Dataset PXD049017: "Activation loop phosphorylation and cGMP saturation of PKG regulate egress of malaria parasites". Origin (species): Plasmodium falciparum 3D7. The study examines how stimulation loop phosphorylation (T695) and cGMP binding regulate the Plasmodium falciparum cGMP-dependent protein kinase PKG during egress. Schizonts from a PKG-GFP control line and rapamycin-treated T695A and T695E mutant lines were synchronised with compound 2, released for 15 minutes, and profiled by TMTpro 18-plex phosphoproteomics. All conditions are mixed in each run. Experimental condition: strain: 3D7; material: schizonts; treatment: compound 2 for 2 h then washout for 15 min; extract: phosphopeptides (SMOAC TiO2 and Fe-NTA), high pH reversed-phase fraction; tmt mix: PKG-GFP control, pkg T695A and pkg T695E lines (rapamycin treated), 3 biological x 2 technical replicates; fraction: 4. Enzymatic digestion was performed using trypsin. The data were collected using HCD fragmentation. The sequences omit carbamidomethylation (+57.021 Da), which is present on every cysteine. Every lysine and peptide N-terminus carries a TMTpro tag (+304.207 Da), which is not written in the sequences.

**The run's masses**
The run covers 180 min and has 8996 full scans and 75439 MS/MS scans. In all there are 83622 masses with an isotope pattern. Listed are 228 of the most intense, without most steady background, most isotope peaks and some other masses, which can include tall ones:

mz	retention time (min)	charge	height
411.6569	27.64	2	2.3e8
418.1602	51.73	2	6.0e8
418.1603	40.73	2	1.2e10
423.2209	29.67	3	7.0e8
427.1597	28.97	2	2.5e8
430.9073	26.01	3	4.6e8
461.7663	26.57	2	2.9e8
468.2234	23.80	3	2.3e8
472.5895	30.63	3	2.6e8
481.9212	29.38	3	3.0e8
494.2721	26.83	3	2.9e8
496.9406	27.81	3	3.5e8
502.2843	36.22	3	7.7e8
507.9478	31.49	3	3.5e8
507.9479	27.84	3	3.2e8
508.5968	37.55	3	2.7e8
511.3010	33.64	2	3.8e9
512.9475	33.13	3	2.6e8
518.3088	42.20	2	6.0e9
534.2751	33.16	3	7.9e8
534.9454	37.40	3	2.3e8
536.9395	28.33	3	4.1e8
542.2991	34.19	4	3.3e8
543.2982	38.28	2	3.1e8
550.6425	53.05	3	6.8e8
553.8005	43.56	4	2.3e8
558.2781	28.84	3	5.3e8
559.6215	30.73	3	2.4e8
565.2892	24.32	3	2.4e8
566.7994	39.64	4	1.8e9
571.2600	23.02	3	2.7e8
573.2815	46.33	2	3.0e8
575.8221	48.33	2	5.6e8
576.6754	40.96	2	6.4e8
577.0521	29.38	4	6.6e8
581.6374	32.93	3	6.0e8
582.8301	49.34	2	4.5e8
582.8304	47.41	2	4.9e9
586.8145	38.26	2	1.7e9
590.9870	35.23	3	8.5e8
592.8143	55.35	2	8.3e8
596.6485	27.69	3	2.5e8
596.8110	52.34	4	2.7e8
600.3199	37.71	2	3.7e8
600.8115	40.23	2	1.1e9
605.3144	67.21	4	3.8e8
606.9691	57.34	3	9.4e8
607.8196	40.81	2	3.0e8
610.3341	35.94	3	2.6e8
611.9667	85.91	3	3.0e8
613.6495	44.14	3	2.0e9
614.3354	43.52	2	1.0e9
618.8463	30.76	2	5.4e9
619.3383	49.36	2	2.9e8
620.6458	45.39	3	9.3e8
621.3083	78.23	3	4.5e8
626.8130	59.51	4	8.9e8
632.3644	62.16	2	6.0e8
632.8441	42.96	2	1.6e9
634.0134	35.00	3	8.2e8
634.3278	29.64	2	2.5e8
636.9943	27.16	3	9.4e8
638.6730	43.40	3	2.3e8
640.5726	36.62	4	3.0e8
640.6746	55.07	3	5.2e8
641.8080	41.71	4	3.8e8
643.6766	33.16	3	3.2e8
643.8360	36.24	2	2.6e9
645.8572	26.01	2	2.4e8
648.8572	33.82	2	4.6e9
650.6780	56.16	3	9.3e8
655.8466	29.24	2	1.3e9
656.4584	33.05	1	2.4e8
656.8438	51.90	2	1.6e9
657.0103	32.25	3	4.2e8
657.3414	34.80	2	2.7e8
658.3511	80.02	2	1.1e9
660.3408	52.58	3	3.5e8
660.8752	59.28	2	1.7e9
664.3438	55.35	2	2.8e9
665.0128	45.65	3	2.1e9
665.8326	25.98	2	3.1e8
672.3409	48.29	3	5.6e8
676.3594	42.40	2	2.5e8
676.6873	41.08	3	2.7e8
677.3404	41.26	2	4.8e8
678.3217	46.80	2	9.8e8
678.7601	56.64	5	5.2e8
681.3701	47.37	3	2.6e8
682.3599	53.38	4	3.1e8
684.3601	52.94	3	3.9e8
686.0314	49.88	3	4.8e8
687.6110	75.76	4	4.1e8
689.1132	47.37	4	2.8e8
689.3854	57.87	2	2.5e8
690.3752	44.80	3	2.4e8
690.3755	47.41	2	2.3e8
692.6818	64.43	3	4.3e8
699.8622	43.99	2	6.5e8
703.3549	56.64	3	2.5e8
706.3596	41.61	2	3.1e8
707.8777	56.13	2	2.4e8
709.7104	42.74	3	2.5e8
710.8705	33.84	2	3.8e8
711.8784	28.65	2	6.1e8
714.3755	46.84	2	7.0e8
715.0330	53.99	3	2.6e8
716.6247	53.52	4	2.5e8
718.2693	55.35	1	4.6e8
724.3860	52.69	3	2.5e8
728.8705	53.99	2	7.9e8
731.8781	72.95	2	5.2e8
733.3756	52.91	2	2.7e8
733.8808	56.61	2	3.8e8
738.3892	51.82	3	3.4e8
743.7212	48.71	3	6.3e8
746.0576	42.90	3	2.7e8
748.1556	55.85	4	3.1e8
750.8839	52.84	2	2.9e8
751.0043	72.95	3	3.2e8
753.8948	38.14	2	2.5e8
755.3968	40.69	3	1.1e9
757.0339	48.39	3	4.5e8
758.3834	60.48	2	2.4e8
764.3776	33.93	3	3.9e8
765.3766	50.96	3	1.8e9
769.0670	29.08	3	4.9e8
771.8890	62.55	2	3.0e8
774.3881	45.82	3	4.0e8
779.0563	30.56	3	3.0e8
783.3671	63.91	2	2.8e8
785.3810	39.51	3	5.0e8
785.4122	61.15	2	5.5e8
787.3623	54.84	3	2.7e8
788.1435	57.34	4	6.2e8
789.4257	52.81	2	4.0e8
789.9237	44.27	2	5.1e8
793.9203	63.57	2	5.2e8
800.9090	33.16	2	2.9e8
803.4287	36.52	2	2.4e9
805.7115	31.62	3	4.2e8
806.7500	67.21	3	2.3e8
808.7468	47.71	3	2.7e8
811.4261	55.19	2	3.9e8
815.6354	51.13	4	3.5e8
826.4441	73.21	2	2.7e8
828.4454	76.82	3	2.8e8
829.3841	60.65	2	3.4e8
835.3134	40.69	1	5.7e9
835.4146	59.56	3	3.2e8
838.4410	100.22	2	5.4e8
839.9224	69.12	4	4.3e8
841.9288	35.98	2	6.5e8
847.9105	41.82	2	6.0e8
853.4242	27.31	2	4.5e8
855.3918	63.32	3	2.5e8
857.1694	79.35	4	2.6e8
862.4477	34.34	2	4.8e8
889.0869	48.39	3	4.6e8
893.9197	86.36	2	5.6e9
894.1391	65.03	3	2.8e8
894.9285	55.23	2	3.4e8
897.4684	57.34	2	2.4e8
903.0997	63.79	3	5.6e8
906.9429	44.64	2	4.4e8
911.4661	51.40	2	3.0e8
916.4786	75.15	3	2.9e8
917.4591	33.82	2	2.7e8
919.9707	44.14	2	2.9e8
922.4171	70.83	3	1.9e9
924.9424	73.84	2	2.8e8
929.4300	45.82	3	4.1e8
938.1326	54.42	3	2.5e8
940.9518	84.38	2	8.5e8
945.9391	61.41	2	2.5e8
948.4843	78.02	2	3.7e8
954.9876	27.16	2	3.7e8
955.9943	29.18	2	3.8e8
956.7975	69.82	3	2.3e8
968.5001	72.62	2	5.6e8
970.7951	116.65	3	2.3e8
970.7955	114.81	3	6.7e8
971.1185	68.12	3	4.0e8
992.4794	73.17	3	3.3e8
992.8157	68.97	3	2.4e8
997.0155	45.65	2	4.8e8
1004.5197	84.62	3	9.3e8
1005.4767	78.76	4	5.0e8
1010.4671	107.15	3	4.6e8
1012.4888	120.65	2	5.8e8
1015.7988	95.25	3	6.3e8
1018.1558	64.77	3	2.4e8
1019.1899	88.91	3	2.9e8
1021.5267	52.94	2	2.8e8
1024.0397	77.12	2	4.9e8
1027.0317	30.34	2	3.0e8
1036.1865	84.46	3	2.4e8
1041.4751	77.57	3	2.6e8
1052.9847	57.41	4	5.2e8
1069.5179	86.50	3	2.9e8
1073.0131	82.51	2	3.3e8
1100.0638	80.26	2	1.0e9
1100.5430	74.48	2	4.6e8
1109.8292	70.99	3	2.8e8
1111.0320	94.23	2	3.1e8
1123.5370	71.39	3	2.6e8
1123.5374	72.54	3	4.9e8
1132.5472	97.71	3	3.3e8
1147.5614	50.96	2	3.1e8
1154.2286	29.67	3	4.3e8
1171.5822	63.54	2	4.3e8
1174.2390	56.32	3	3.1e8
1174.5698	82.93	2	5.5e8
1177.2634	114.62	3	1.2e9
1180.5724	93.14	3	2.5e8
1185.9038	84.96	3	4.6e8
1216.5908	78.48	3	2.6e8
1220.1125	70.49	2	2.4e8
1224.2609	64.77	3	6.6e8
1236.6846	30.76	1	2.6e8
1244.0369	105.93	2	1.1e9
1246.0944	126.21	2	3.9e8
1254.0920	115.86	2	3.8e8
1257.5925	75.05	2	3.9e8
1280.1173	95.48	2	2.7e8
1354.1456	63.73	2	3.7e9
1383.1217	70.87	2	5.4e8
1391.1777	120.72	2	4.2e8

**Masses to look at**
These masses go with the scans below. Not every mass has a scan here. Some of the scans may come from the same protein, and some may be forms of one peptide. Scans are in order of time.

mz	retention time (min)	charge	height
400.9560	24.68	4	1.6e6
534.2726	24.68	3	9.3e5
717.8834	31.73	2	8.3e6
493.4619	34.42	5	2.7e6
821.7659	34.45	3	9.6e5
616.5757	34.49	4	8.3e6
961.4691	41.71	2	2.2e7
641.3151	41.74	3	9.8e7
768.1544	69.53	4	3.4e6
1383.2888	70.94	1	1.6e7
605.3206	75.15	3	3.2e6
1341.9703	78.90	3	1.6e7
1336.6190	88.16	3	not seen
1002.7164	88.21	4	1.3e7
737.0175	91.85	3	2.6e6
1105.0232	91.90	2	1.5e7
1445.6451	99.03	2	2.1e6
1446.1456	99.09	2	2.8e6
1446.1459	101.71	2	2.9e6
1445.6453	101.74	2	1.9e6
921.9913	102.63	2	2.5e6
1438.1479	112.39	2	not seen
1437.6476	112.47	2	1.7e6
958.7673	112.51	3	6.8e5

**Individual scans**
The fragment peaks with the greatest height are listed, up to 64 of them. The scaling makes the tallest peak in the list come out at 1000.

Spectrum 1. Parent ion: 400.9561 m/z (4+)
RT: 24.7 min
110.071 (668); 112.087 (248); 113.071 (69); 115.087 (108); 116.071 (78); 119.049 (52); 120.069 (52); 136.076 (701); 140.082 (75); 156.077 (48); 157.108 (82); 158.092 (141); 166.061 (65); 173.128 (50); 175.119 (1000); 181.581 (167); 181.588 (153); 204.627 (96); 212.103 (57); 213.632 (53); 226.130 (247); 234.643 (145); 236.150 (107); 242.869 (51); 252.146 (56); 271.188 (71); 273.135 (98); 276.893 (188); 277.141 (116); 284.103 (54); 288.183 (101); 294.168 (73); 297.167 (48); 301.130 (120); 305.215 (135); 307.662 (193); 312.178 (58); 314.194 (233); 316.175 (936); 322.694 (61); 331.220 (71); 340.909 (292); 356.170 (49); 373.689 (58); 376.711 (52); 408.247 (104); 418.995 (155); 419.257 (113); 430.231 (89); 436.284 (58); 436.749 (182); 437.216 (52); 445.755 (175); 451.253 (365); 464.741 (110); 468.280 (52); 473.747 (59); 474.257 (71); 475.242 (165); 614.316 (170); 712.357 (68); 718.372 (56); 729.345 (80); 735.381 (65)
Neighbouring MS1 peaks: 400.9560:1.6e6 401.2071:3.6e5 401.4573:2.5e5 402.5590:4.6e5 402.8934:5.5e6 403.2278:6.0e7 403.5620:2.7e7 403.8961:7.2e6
Possible peptides: {"NRS[+79.9663]LDYHRR": "99%"}
Fragment annotation:
y1	175.119
y2	331.220
y3	468.280
y3^2	234.643
y4^2	316.175
y5^2	373.689
y6^2	430.231
b1	419.257
b2^2	288.183
y1-H2O	157.108
y1-NH3	158.092
y2-NH3	314.194
y3-NH3	451.253
y3-NH3^2	226.130
y4-NH3	614.316
y4-NH3^2	307.662
y5-NH3	729.345
y7-H3PO4^2	464.741
b3-H3PO4^2	322.694
b5-H3PO4^2	436.749
internal YH-CO	273.135
internal HR	294.168
internal YH	301.130
immonium H	110.071
immonium R-NH3	112.087
immonium Y	136.076
cleaved tag	305.215

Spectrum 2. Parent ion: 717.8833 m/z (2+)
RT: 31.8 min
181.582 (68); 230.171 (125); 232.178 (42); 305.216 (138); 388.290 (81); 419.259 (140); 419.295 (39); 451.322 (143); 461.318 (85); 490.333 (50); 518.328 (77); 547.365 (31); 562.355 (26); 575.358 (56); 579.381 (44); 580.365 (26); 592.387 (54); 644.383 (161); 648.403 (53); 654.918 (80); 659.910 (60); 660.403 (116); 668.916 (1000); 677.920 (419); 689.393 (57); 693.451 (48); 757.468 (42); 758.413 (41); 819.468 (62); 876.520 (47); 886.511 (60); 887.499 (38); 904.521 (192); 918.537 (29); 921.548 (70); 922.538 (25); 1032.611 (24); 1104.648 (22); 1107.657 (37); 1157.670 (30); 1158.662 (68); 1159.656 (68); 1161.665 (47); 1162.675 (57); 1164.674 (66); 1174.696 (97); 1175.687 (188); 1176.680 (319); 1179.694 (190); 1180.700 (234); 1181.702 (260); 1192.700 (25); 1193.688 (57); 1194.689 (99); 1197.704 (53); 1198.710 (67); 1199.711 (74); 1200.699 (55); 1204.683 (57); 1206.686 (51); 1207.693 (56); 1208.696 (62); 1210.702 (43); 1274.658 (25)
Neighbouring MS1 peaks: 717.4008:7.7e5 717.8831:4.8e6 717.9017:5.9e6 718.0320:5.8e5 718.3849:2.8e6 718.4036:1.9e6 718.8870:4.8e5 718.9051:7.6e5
Possible peptides: {"NVGNS[+79.9663]QK": "90%"}
Fragment annotation:
y1	451.322
y2	579.381
b1	419.259
b2	518.328
b4	689.393
y2-NH3	562.355
y3-H3PO4	648.403
y5-H3PO4	819.468
y6-H3PO4	918.537
b5-H3PO4	758.413
a2	490.333
cleaved tag	305.216

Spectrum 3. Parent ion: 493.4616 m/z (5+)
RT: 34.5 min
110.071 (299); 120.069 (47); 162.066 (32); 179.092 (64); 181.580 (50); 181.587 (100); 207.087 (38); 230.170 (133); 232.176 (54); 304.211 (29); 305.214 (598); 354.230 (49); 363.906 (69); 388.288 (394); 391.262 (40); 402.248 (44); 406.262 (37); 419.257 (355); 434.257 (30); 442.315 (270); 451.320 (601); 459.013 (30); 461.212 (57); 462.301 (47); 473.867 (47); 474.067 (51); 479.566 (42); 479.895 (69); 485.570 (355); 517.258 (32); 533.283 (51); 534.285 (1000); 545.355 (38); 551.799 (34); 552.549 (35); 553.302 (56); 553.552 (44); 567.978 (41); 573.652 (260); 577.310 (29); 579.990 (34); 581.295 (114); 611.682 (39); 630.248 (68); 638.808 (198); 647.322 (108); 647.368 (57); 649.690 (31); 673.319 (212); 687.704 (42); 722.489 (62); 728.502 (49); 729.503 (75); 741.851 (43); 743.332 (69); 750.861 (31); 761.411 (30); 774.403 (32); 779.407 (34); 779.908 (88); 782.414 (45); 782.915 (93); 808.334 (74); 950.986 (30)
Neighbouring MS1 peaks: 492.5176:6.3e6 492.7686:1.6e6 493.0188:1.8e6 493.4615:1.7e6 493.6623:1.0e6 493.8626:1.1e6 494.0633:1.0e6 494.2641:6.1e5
Possible peptides: {"NDINERDDS[+79.9663]HKK": "99%"}
Fragment annotation:
y1	451.320
y2^2	442.315
b1	419.257
b2	534.285
b3	647.368
b4	761.411
b7^2	581.295
b8^2	638.808
y4-H3PO4^2	545.355
b2-NH3	517.258
b9-H3PO4^2	673.319
b10-H3PO4^2	741.851
a1	391.262
precursor-H3PO4^5	473.867
immonium H	110.071
cleaved tag	305.214
precursor-H3PO4^5 iso1	474.067

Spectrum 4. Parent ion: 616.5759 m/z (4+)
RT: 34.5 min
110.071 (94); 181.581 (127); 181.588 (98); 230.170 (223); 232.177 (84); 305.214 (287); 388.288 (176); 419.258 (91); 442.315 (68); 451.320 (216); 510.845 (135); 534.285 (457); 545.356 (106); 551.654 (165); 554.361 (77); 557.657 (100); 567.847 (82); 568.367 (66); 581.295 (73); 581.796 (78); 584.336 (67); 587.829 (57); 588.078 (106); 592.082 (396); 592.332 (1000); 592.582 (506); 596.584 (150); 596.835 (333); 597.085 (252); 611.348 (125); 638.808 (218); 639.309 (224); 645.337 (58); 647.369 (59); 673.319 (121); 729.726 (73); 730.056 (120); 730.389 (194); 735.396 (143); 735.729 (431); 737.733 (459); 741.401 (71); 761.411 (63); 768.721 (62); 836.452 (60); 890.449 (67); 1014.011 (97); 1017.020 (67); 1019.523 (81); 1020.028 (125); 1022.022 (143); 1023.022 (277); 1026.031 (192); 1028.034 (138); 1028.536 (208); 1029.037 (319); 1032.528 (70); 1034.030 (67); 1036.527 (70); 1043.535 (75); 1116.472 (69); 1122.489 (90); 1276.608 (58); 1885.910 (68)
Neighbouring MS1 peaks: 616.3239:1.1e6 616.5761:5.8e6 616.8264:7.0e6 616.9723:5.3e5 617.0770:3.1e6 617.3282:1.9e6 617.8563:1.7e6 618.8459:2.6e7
Same neutral mass as scan 3, at another charge and at about the same time. Recurring here: that scan's b1, b2, b3, b4, b7^2, b8^2, y1 and y2^2.
Possible peptides: {"NDINERDDS[+79.9663]HKK": "99%"}
Fragment annotation:
y1	451.320
y2^2	442.315
y3^2	510.845
y11^2	1023.022
b1	419.258
b2	534.285
b3	647.369
b4	761.411
b5	890.449
b7^2	581.295
b8	1276.608
b8^2	638.808
y4-H3PO4^2	545.356
y11-H2O^2	1014.011
b6-H2O	1028.536
b9-H3PO4^2	673.319
precursor-H3PO4^4	592.082
immonium H	110.071
cleaved tag	305.214
b7^2 iso1	581.796
precursor-H3PO4^4 iso1	592.332
precursor-H3PO4^4 iso2	592.582
b8^2 iso1	639.309

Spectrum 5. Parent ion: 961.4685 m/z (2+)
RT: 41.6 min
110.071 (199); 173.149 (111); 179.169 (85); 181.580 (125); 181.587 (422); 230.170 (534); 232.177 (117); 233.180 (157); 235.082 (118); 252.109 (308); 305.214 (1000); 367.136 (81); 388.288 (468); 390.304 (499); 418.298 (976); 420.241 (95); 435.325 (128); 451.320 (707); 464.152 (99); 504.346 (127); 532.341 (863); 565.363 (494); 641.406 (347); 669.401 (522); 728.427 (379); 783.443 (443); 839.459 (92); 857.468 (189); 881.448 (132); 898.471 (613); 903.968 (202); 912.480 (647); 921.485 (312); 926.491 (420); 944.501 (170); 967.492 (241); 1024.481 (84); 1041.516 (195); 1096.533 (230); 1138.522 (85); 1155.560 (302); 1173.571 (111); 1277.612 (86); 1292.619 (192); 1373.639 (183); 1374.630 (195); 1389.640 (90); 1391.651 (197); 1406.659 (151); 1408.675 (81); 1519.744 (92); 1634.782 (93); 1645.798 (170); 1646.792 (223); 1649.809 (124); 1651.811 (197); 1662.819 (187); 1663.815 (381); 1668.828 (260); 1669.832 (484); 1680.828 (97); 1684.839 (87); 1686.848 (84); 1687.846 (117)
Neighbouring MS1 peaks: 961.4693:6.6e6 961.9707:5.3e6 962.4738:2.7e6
Possible peptides: {"LNHNDS[+79.9663]EYNK": "99%"}
Fragment annotation:
y1	451.320
y2	565.363
y3	728.427
y4	857.468
b1	418.298
b2	532.341
b3	669.401
b4	783.443
b5	898.471
y4-H2O	839.459
y5-H3PO4	926.491
y6-H3PO4	1041.516
y7-H3PO4	1155.560
y8-H3PO4	1292.619
y9-H3PO4	1406.659
b5-NH3	881.448
b6-H3PO4	967.492
b7-H3PO4	1096.533
b9-H3PO4	1373.639
a1	390.304
a2	504.346
a3	641.406
precursor-H3PO4^2	912.480
internal NH	252.109
internal HND	367.136
immonium H	110.071
cleaved tag	305.214
b9-H3PO4 iso1	1374.630

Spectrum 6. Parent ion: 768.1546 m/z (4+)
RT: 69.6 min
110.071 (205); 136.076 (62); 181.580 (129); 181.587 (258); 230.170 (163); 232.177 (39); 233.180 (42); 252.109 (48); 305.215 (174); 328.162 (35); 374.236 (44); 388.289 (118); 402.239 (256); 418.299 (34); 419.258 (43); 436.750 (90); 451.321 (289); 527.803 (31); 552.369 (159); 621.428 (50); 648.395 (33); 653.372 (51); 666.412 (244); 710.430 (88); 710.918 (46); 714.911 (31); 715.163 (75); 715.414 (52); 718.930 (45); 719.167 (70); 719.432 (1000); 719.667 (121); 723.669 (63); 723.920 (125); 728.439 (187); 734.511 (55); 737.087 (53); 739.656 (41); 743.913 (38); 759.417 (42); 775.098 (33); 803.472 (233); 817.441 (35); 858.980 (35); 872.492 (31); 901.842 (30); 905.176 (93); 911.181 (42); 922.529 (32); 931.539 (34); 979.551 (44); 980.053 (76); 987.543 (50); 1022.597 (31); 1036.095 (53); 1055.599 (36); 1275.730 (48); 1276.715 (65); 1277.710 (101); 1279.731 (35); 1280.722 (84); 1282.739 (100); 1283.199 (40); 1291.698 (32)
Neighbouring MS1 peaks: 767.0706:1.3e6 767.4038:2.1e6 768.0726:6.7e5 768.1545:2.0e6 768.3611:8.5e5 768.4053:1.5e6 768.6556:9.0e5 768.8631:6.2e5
Possible peptides: {"IRNDS[+79.9663]LS[+79.9663]IKEDNIHNTK": "90%"}
Fragment annotation:
y1	451.321
y2	552.369
y3	666.412
b1	418.299
b4	803.472
b4^2	402.239
y3-H2O	648.395
b5-H3PO4	872.492
b5-H3PO4^2	436.750
immonium H	110.071
cleaved tag	305.215

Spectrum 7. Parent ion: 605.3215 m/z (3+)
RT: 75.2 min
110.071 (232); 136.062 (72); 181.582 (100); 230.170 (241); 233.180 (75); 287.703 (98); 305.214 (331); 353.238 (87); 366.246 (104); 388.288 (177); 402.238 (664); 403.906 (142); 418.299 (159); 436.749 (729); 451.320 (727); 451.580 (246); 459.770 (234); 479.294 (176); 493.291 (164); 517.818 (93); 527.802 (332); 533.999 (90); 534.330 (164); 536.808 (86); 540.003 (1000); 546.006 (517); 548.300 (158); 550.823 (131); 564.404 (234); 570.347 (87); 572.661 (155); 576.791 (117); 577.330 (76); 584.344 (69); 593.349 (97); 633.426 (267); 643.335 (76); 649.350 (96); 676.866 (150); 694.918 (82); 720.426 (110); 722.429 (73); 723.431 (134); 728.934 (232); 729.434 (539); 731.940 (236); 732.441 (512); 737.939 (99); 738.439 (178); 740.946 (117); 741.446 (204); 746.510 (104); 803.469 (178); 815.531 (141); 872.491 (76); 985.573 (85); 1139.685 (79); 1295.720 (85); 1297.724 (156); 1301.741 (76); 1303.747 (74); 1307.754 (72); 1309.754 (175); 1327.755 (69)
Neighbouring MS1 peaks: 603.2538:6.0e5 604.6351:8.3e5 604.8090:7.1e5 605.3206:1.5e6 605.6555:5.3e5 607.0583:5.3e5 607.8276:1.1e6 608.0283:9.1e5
Compared with scan 6, this peptide measures about 1255.65 Da lighter. Recurring here: scan 6's b1, b4, b4^2 and y1.
Possible peptides: {"IRNDS[+79.9663]LS[+79.9663]IK": "99%"}
Fragment annotation:
y1	451.320
y2	564.404
b1	418.299
b2^2	287.703
b4	803.469
b4^2	402.238
y3-H3PO4	633.426
y4-H3PO4	746.510
b5-H3PO4	872.491
b5-H3PO4^2	436.749
b6-H3PO4	985.573
b6-H3PO4^2	493.291
b7-H3PO4^2	576.791
precursor-H3PO4^3	572.661
cleaved tag	305.214

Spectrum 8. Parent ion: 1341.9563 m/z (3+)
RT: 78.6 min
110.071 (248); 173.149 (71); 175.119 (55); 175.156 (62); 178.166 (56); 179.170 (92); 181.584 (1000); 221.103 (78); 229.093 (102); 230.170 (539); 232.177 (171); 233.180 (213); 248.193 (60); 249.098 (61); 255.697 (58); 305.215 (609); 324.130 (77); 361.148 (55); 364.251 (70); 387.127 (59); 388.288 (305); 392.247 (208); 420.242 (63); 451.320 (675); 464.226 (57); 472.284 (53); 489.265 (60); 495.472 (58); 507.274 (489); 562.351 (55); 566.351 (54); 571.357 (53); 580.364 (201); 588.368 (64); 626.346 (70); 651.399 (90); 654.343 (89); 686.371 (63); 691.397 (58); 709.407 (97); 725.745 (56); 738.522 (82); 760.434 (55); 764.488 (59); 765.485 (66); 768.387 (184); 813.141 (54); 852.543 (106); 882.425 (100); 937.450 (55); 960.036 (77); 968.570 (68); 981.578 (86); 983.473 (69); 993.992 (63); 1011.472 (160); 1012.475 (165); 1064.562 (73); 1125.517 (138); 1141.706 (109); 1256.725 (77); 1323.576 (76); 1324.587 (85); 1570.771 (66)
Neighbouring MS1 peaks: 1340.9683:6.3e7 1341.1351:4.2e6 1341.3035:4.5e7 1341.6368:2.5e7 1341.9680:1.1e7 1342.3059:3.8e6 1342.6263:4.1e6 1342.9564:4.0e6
Possible peptides: {"SDFNNENM[+15.9949]DELNVS[+79.9663]PT[+79.9663]HTEIDKEEK": "45%", "SDFNNENM[+15.9949]DELNVS[+79.9663]PTHT[+79.9663]EIDKEEK": "35%", "SDFNNENM[+15.9949]DELNVSPT[+79.9663]HT[+79.9663]EIDKEEK": "15%"}
Positional isomers that this scan does not fully resolve.
Fragment annotation for the leading candidate:
y1	451.320
y2	580.364
y3	709.407
y4	1141.706
y4^2	571.357
y5	1256.725
b1	392.247
b2	507.274
b3	654.343
b4	768.387
b5	882.425
b6	1011.472
b7	1125.517
y2-H2O	562.351
y3-H2O	691.397
b2-H2O	489.265
b9-CH4SO	1323.576
a1	364.251
a3	626.346
a6	983.473
immonium H	110.071
cleaved tag	305.215
b6 iso1	1012.475
b9-CH4SO iso1	1324.587

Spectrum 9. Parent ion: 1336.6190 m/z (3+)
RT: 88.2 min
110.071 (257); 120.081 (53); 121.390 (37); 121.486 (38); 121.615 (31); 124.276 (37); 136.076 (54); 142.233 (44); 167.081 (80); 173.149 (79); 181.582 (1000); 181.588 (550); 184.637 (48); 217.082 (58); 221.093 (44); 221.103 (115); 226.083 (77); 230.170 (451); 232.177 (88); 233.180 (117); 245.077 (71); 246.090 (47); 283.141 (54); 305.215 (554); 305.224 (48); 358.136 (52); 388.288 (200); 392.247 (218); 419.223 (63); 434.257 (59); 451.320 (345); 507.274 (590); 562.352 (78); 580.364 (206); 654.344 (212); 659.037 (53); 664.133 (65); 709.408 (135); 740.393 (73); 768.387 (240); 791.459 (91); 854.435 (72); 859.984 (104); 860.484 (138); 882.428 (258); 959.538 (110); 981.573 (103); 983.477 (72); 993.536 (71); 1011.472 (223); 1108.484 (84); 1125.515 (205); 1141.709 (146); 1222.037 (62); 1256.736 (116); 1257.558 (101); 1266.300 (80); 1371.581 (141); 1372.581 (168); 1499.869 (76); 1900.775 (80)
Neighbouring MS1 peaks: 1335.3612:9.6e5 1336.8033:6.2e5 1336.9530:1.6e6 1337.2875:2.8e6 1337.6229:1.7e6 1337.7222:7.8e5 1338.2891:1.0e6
Possible peptides: {"SDFNNENMDELNVS[+79.9663]PTHT[+79.9663]EIDKEEK": "70%", "SDFNNENMDELNVSPT[+79.9663]HT[+79.9663]EIDKEEK": "25%"}
Positional isomers that this scan does not fully resolve.
Fragment annotation for the leading candidate:
y1	451.320
y2	580.364
y3	709.408
y4	1141.709
y5	1256.736
b1	392.247
b2	507.274
b3	654.344
b4	768.387
b5	882.428
b6	1011.472
b7	1125.515
b9	1371.581
y2-H2O	562.352
y8-H3PO4^2	791.459
y9-H3PO4^2	859.984
b7-NH3	1108.484
a4	740.393
a5	854.435
a6	983.477
internal DE-CO	217.082
internal DE	245.077
internal NM	246.090
internal NNE	358.136
immonium H	110.071
immonium F	120.081
cleaved tag	305.215
y9-H3PO4^2 iso1	860.484
b9 iso1	1372.581

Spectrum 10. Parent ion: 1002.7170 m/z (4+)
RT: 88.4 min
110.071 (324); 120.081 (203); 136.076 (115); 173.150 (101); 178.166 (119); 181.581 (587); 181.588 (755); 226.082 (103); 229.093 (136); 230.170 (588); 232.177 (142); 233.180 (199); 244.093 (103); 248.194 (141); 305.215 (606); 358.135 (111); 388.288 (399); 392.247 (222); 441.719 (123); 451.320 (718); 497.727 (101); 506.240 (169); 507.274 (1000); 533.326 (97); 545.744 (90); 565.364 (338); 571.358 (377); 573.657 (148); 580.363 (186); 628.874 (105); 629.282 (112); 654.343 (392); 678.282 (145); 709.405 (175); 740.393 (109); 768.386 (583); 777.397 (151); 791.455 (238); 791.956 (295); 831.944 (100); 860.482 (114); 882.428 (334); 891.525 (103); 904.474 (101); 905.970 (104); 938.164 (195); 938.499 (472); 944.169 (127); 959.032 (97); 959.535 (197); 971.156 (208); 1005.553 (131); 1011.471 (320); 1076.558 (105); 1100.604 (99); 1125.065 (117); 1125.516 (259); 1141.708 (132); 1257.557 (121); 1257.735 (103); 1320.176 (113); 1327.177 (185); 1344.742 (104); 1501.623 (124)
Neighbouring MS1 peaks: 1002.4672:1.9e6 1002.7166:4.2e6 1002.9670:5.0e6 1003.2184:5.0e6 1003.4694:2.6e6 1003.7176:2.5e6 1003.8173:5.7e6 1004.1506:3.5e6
Possible peptides: {"SDFNNENMDELNVS[+79.9663]PTHT[+79.9663]EIDKEEK": "90%", "SDFNNENMDELNVS[+79.9663]PT[+79.9663]HTEIDKEEK": "5%"}
Positional isomers that this scan does not fully resolve.
Fragment annotation for the leading candidate:
y1	451.320
y2	580.363
y3	709.405
y4	1141.708
y4^2	571.358
y5^2	628.874
b1	392.247
b2	507.274
b3	654.343
b4	768.386
b5	882.428
b6	1011.471
b7	1125.516
y8-H3PO4^2	791.455
y11-H3PO4^2	959.032
a4	740.393
internal NNE	358.135
immonium H	110.071
immonium F	120.081
cleaved tag	305.215
y8-H3PO4^2 iso1	791.956
y11-H3PO4^2 iso1	959.535

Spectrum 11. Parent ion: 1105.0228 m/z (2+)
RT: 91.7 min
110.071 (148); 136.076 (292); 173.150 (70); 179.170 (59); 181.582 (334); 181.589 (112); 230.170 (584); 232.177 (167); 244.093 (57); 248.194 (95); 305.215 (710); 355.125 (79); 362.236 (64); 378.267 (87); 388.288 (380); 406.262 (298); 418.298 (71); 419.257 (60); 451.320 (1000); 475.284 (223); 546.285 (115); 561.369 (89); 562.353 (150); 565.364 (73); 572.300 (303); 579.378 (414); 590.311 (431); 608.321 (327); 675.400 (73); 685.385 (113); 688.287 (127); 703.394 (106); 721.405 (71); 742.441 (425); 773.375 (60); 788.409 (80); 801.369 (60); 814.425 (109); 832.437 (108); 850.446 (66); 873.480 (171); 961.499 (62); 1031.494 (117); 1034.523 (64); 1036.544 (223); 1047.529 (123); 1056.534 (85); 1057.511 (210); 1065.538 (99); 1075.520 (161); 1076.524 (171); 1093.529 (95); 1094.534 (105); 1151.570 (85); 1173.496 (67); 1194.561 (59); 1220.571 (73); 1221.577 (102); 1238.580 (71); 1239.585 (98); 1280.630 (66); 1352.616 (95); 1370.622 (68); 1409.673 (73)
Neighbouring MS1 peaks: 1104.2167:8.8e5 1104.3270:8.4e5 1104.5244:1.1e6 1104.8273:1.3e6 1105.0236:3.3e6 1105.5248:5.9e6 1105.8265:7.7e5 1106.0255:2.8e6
Possible peptides: {"TS[+79.9663]DIEQDYMYQK": "99%"}
Fragment annotation:
y1	451.320
y2	579.378
y3	742.441
y4	873.480
y5	1036.544
y6	1151.570
b1	406.262
b3	688.287
b4	801.369
b7	1173.496
y2-H2O	561.369
y2-NH3	562.353
b2-H3PO4	475.284
b3-H3PO4	590.311
b4-H3PO4	703.394
b5-H3PO4	832.437
b7-H3PO4	1075.520
b8-H3PO4	1238.580
a1	378.267
a4	773.375
internal QD	244.093
immonium Y	136.076
cleaved tag	305.215
b7-H3PO4 iso1	1076.524
b8-H3PO4 iso1	1239.585

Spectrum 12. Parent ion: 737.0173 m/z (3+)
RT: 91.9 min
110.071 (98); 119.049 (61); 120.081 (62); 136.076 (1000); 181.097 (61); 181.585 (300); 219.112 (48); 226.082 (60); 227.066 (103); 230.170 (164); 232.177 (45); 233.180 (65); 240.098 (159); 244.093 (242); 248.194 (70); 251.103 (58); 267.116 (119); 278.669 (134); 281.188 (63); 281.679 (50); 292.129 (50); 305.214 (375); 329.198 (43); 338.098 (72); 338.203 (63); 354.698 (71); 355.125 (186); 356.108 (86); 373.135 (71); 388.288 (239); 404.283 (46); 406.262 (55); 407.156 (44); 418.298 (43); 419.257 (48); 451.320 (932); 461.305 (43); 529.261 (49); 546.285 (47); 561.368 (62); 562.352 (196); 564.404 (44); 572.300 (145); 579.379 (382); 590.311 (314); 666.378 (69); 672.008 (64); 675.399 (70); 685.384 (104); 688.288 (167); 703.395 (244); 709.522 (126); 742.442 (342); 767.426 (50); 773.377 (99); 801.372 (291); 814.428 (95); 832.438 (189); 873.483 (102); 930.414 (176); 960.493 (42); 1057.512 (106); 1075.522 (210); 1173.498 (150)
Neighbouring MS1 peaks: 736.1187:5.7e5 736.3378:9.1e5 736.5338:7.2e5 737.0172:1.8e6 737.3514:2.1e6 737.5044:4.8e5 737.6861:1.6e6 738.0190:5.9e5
Same neutral mass as scan 11, at another charge and at about the same time. Recurring here: that scan's b1, b3, b4, b7, y1, y2, y3 and y4.
Possible peptides: {"TS[+79.9663]DIEQDYMYQK": "98%"}
Fragment annotation:
y1	451.320
y2	579.379
y3	742.442
y4	873.483
b1	406.262
b3	688.288
b4	801.372
b5	930.414
b7	1173.498
y2-H2O	561.368
y2-NH3	562.352
y2-NH3^2	281.679
b3-H3PO4	590.311
b4-H3PO4	703.395
b5-H3PO4	832.438
b6-H3PO4	960.493
b7-H3PO4	1075.522
a4	773.377
internal QD	244.093
internal YQ	292.129
internal EQD-H2O	355.125
internal EQD	373.135
internal QDY	407.156
immonium Y	136.076
cleaved tag	305.214

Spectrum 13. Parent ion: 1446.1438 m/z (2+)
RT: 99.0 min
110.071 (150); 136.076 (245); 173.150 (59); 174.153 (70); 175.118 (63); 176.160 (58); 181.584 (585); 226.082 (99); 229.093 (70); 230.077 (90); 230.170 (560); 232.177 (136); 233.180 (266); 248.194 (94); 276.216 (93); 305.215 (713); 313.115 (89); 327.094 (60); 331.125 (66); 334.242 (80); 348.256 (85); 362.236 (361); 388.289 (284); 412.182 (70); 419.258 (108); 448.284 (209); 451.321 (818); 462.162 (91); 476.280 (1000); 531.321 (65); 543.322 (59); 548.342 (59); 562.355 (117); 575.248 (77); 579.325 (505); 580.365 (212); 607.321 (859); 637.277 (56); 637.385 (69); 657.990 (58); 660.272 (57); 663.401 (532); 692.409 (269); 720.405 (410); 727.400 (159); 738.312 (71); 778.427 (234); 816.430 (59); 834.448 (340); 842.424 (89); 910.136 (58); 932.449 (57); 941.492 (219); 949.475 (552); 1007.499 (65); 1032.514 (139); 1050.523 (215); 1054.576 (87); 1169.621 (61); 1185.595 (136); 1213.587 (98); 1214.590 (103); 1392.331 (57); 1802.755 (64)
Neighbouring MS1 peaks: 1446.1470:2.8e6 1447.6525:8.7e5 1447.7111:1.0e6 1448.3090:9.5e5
Possible peptides: {"GNMINDTYYS[+79.9663]DNIYDM[+15.9949]EK at M+1": "80%", "GNMINDTYY[+79.9663]SDNIYDM[+15.9949]EK at M+1": "10%", "GNMINDTYYSDNIY[+79.9663]DM[+15.9949]EK at M+1": "5%"}
Positional isomers that this scan does not fully resolve.
Fragment annotation for the leading candidate:
y1	451.321
y2	580.365
y3	727.400
y4	842.424
b1	362.236
b2	476.280
b3	607.321
b4	720.405
b5	834.448
b6	949.475
b7	1050.523
b8	1213.587
y2-H2O	562.355
y3-CH4SO	663.401
y4-CH4SO	778.427
y5-CH4SO	941.492
y6-CH4SO	1054.576
b5-H2O	816.430
b6-NH3	932.449
b7-H2O	1032.514
a1	334.242
a2	448.284
a3	579.325
a4	692.409
a8	1185.595
internal ND	230.077
internal NDT-H2O	313.115
internal NDT	331.125
immonium Y	136.076
cleaved tag	305.215
b8 iso1	1214.590

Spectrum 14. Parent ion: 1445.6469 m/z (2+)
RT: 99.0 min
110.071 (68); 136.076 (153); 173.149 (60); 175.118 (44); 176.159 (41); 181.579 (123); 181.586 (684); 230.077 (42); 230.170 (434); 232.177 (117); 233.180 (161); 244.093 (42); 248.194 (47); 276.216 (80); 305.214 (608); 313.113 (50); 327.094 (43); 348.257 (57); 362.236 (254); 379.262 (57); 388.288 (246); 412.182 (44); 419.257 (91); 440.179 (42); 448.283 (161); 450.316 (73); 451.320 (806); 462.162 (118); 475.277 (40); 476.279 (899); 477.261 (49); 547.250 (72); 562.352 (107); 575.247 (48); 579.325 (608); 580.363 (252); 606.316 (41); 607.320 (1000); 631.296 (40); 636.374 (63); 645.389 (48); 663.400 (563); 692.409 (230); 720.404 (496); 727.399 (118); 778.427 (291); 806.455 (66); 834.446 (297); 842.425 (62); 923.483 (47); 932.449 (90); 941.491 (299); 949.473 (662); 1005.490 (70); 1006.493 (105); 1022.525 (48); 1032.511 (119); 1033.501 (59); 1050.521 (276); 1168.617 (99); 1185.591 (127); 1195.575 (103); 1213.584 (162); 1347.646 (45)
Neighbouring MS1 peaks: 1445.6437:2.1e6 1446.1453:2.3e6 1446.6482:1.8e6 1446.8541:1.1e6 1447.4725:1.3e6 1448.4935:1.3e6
Possible peptides: {"GNMINDTYYS[+79.9663]DNIYDM[+15.9949]EK": "95%"}
Fragment annotation:
y1	451.320
y2	580.363
y3	727.399
y4	842.425
y5	1005.490
y8	1347.646
b1	362.236
b2	476.279
b3	607.320
b4	720.404
b5	834.446
b6	949.473
b7	1050.521
b8	1213.584
y2-H2O	562.352
y3-CH4SO	663.400
y4-CH4SO	778.427
y5-CH4SO	941.491
y7-CH4SO	1168.617
b6-NH3	932.449
b7-H2O	1032.511
b7-NH3	1033.501
b8-H2O	1195.575
a2	448.283
a3	579.325
a4	692.409
a5	806.455
a7	1022.525
a8	1185.591
internal ND	230.077
immonium Y	136.076
cleaved tag	305.214

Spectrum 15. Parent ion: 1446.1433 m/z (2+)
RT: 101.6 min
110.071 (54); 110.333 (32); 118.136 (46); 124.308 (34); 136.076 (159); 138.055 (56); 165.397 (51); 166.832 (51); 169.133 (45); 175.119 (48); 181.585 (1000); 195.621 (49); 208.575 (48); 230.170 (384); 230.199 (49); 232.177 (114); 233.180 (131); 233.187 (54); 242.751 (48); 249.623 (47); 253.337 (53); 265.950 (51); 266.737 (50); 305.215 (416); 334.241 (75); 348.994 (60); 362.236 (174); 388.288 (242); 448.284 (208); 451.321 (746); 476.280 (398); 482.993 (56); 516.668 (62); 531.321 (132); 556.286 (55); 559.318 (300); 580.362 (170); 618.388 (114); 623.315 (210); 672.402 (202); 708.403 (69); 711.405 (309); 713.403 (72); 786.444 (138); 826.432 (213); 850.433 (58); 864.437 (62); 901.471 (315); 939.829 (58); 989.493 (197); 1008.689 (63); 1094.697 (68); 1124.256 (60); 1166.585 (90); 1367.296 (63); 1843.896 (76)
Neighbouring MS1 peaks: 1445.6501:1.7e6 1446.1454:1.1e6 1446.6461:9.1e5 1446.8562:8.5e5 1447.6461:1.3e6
Possible peptides: {"GNM[+15.9949]INDT[+79.9663]YYSDNIYDMEK at M+1": "40%", "GNM[+15.9949]INDTYYS[+79.9663]DNIYDMEK at M+1": "30%", "GNM[+15.9949]INDTY[+79.9663]YSDNIYDMEK at M+1": "15%", "GNM[+15.9949]INDTYY[+79.9663]SDNIYDMEK at M+1": "10%"}
Positional isomers that this scan does not fully resolve.
Fragment annotation for the leading candidate:
y1	451.321
y2	580.362
y3	711.405
y4	826.432
y5	989.493
b1	362.236
b2	476.280
b3	623.315
b3-CH4SO	559.318
b4-CH4SO	672.402
b5-CH4SO	786.444
b6-CH4SO	901.471
a1	334.241
a2	448.284
immonium Y	136.076
cleaved tag	305.215

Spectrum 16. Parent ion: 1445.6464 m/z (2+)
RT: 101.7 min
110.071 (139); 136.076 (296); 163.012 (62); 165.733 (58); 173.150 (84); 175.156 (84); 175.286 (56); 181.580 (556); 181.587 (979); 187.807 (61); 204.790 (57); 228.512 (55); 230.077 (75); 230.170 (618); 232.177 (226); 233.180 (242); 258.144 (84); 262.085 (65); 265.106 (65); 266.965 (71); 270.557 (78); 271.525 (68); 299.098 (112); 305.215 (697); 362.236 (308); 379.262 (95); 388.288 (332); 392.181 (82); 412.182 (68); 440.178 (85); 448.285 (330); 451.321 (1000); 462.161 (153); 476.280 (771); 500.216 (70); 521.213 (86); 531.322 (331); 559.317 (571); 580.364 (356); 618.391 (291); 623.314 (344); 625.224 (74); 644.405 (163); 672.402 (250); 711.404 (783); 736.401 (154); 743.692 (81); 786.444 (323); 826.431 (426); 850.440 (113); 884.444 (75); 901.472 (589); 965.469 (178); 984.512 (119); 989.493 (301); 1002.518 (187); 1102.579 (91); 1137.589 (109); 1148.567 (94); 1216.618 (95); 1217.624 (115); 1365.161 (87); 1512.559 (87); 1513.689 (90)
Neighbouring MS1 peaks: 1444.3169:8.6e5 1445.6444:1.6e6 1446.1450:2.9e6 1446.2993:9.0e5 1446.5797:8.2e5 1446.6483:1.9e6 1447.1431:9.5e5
Same precursor as scan 14, but 3 min later. A modification may sit on another residue here, which would move the fragments between the two sites. The peaks in common include scan 14's b1, b2, y1 and y2.
Possible peptides: {"GNM[+15.9949]INDT[+79.9663]YYSDNIYDMEK": "55%", "GNM[+15.9949]INDTYYS[+79.9663]DNIYDMEK": "30%", "GNM[+15.9949]INDTY[+79.9663]YSDNIYDMEK": "10%"}
Positional isomers that this scan does not fully resolve.
Fragment annotation for the leading candidate:
y1	451.321
y2	580.364
y3	711.404
y4	826.431
y5	989.493
y6	1102.579
y7	1216.618
b1	362.236
b2	476.280
b3	623.314
b4	736.401
b5	850.440
b6	965.469
b3-CH4SO	559.317
b4-CH4SO	672.402
b5-CH4SO	786.444
b6-CH4SO	901.472
a2	448.285
internal IYD	392.181
immonium Y	136.076
cleaved tag	305.215
y7 iso1	1217.624

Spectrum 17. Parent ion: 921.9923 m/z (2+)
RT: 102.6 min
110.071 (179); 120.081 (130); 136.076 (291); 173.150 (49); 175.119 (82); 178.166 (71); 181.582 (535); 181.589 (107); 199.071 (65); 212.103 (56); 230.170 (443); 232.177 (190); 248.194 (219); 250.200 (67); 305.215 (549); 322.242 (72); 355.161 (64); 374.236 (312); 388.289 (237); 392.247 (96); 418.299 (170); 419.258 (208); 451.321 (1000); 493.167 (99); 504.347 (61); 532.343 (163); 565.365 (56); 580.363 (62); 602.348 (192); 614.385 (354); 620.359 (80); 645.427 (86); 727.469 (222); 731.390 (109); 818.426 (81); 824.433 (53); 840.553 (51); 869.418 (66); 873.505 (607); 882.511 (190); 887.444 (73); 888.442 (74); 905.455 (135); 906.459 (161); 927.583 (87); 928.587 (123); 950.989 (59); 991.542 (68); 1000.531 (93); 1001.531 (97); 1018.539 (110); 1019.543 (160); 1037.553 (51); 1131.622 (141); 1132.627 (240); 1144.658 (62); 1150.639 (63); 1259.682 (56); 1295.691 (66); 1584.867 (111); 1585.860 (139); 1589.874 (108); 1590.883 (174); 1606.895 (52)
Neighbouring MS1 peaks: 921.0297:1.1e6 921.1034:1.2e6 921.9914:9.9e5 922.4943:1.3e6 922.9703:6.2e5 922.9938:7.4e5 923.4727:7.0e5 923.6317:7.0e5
Possible peptides: {"SLDES[+79.9663]SILYK": "60%", "S[+79.9663]LDESSILYK": "35%"}
Positional isomers that this scan does not fully resolve.
Fragment annotation for the leading candidate:
y1	451.321
y2	614.385
y3	727.469
y4	840.553
y5	927.583
b1	392.247
b3	620.359
b3-H2O	602.348
b4-H2O	731.390
b5-H3PO4	818.426
b6-H3PO4	905.455
b7-H3PO4	1018.539
b8-H3PO4	1131.622
immonium Y	136.076
cleaved tag	305.215

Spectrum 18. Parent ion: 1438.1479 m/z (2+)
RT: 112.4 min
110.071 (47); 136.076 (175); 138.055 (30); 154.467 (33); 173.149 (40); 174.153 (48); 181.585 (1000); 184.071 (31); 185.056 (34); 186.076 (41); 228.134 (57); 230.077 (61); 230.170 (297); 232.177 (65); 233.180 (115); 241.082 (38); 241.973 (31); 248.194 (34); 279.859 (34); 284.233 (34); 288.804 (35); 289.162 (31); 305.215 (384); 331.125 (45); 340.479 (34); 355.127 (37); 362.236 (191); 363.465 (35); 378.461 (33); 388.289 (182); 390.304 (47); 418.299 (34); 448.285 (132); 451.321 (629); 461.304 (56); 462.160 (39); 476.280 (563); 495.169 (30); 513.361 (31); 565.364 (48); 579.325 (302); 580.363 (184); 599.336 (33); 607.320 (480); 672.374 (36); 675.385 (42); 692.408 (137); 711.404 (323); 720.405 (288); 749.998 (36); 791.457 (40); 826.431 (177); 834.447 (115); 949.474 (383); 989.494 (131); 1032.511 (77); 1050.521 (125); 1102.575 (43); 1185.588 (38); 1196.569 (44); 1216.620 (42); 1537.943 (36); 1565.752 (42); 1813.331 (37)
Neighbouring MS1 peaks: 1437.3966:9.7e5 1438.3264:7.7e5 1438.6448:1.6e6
Possible peptides: {"GNMINDTYYS[+79.9663]DNIYDMEK at M+1": "80%", "GNMINDTYY[+79.9663]SDNIYDMEK at M+1": "10%", "GNMINDTY[+79.9663]YSDNIYDMEK at M+1": "5%"}
Positional isomers that this scan does not fully resolve.
Fragment annotation for the leading candidate:
y1	451.321
y2	580.363
y3	711.404
y4	826.431
y5	989.494
y6	1102.575
y7	1216.620
b1	362.236
b2	476.280
b3	607.320
b4	720.405
b5	834.447
b6	949.474
b7	1050.521
b7-H2O	1032.511
b8-NH3	1196.569
a2	448.285
a3	579.325
a4	692.408
internal IN	228.134
internal ND	230.077
internal NDT	331.125
immonium Y	136.076
cleaved tag	305.215

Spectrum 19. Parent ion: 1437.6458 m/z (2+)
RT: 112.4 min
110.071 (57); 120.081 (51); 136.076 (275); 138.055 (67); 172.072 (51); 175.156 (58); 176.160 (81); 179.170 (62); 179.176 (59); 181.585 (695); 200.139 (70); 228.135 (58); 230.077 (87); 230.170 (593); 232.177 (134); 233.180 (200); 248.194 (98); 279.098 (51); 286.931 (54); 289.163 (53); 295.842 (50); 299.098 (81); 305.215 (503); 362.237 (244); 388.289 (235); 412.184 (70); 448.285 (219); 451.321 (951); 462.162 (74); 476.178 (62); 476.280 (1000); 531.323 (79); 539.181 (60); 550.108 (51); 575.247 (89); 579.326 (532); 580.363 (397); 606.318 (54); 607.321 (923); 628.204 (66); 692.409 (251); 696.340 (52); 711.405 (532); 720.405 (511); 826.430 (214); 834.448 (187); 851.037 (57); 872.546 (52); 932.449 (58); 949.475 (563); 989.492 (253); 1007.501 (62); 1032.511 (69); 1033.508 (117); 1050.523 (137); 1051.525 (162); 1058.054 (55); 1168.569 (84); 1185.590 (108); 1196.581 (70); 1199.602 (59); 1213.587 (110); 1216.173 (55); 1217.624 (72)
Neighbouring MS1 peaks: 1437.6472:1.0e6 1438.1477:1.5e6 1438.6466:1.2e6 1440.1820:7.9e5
Against scan 14, the neutral mass is about 16.00 Da lighter. The peaks in common include that scan's b3, b4, b5, b6, b7, b8, y1 and y2. Shifted by that mass: scan 14's y3 to 711.405, y4 to 826.430, y5 to 989.492.
Possible peptides: {"GNMINDTYYS[+79.9663]DNIYDMEK": "90%", "GNMINDTYY[+79.9663]SDNIYDMEK": "5%"}
Positional isomers that this scan does not fully resolve.
Fragment annotation for the leading candidate:
y1	451.321
y2	580.363
y3	711.405
y4	826.430
y5	989.492
b1	362.237
b2	476.280
b3	607.321
b4	720.405
b5	834.448
b6	949.475
b7	1050.523
b8	1213.587
y7-NH3	1199.602
b6-NH3	932.449
b7-H2O	1032.511
a2	448.285
a3	579.326
a4	692.409
a8	1185.590
internal IN-CO	200.139
internal IN	228.135
internal ND	230.077
internal YD	279.098
internal YDME	539.181
immonium Y	136.076
cleaved tag	305.215
b7 iso1	1051.525

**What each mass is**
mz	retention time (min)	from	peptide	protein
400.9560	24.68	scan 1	NRS[+79.9663]LDYHRR	Uncharacterized protein (C0H4X7)
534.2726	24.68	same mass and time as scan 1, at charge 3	NRS[+79.9663]LDYHRR	Uncharacterized protein (C0H4X7)
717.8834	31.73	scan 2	NVGNS[+79.9663]QK	Uncharacterized protein (C0H4X7)
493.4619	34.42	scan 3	NDINERDDS[+79.9663]HKK	Uncharacterized protein (C0H4X7)
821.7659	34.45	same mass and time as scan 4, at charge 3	NDINERDDS[+79.9663]HKK	Uncharacterized protein (C0H4X7)
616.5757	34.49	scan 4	NDINERDDS[+79.9663]HKK	Uncharacterized protein (C0H4X7)
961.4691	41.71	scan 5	LNHNDS[+79.9663]EYNK	Uncharacterized protein (C0H4X7)
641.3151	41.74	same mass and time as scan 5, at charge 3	LNHNDS[+79.9663]EYNK	Uncharacterized protein (C0H4X7)
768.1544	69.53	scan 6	IRNDS[+79.9663]LS[+79.9663]IKEDNIHNTK	Uncharacterized protein (C0H4X7)
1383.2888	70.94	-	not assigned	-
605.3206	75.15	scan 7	IRNDS[+79.9663]LS[+79.9663]IK	Uncharacterized protein (C0H4X7)
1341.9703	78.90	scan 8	SDFNNENM[+15.9949]DELNVS[+79.9663]PT[+79.9663]HTEIDKEEK (site uncertain)	Uncharacterized protein (C0H4X7)
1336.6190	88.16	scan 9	SDFNNENMDELNVS[+79.9663]PTHT[+79.9663]EIDKEEK (site uncertain)	Uncharacterized protein (C0H4X7)
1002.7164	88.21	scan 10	SDFNNENMDELNVS[+79.9663]PTHT[+79.9663]EIDKEEK (site uncertain)	Uncharacterized protein (C0H4X7)
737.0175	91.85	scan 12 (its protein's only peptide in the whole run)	TS[+79.9663]DIEQDYMYQK	Uncharacterized protein (O96261) (rests on one peptide)
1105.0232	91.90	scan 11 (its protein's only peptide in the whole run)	TS[+79.9663]DIEQDYMYQK	Uncharacterized protein (O96261) (rests on one peptide)
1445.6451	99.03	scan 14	GNMINDTYYS[+79.9663]DNIYDM[+15.9949]EK	Cyclic amine resistance locus protein (C0H483)
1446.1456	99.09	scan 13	GNMINDTYYS[+79.9663]DNIYDM[+15.9949]EK at M+1 (site uncertain)	Cyclic amine resistance locus protein (C0H483)
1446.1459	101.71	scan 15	GNM[+15.9949]INDT[+79.9663]YYSDNIYDMEK at M+1 (site uncertain)	Cyclic amine resistance locus protein (C0H483)
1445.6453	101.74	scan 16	GNM[+15.9949]INDT[+79.9663]YYSDNIYDMEK (site uncertain)	Cyclic amine resistance locus protein (C0H483)
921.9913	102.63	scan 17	SLDES[+79.9663]SILYK (site uncertain)	Cyclic amine resistance locus protein (C0H483)
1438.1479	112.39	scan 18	GNMINDTYYS[+79.9663]DNIYDMEK at M+1 (site uncertain)	Cyclic amine resistance locus protein (C0H483)
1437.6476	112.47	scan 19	GNMINDTYYS[+79.9663]DNIYDMEK (site uncertain)	Cyclic amine resistance locus protein (C0H483)
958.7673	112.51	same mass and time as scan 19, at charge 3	GNMINDTYYS[+79.9663]DNIYDMEK (site uncertain)	Cyclic amine resistance locus protein (C0H483)

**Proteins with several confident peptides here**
- Scans 1, 2, 3, 4, 5, 6, 7, 8, 9 and 10: 7 peptides of Uncharacterized protein (PF3D7_0825000, C0H4X7). These scans cover residues 1340-1351, 1385-1391, 1394-1402, 1434-1450, 1484-1493 and 1506-1530 of its 1664 residues.
- Scans 13, 14, 15, 16, 17, 18 and 19: 2 peptides of Cyclic amine resistance locus protein (PF3D7_0321900, C0H483). These scans cover residues 192-201 and 368-385 of its 1283 residues.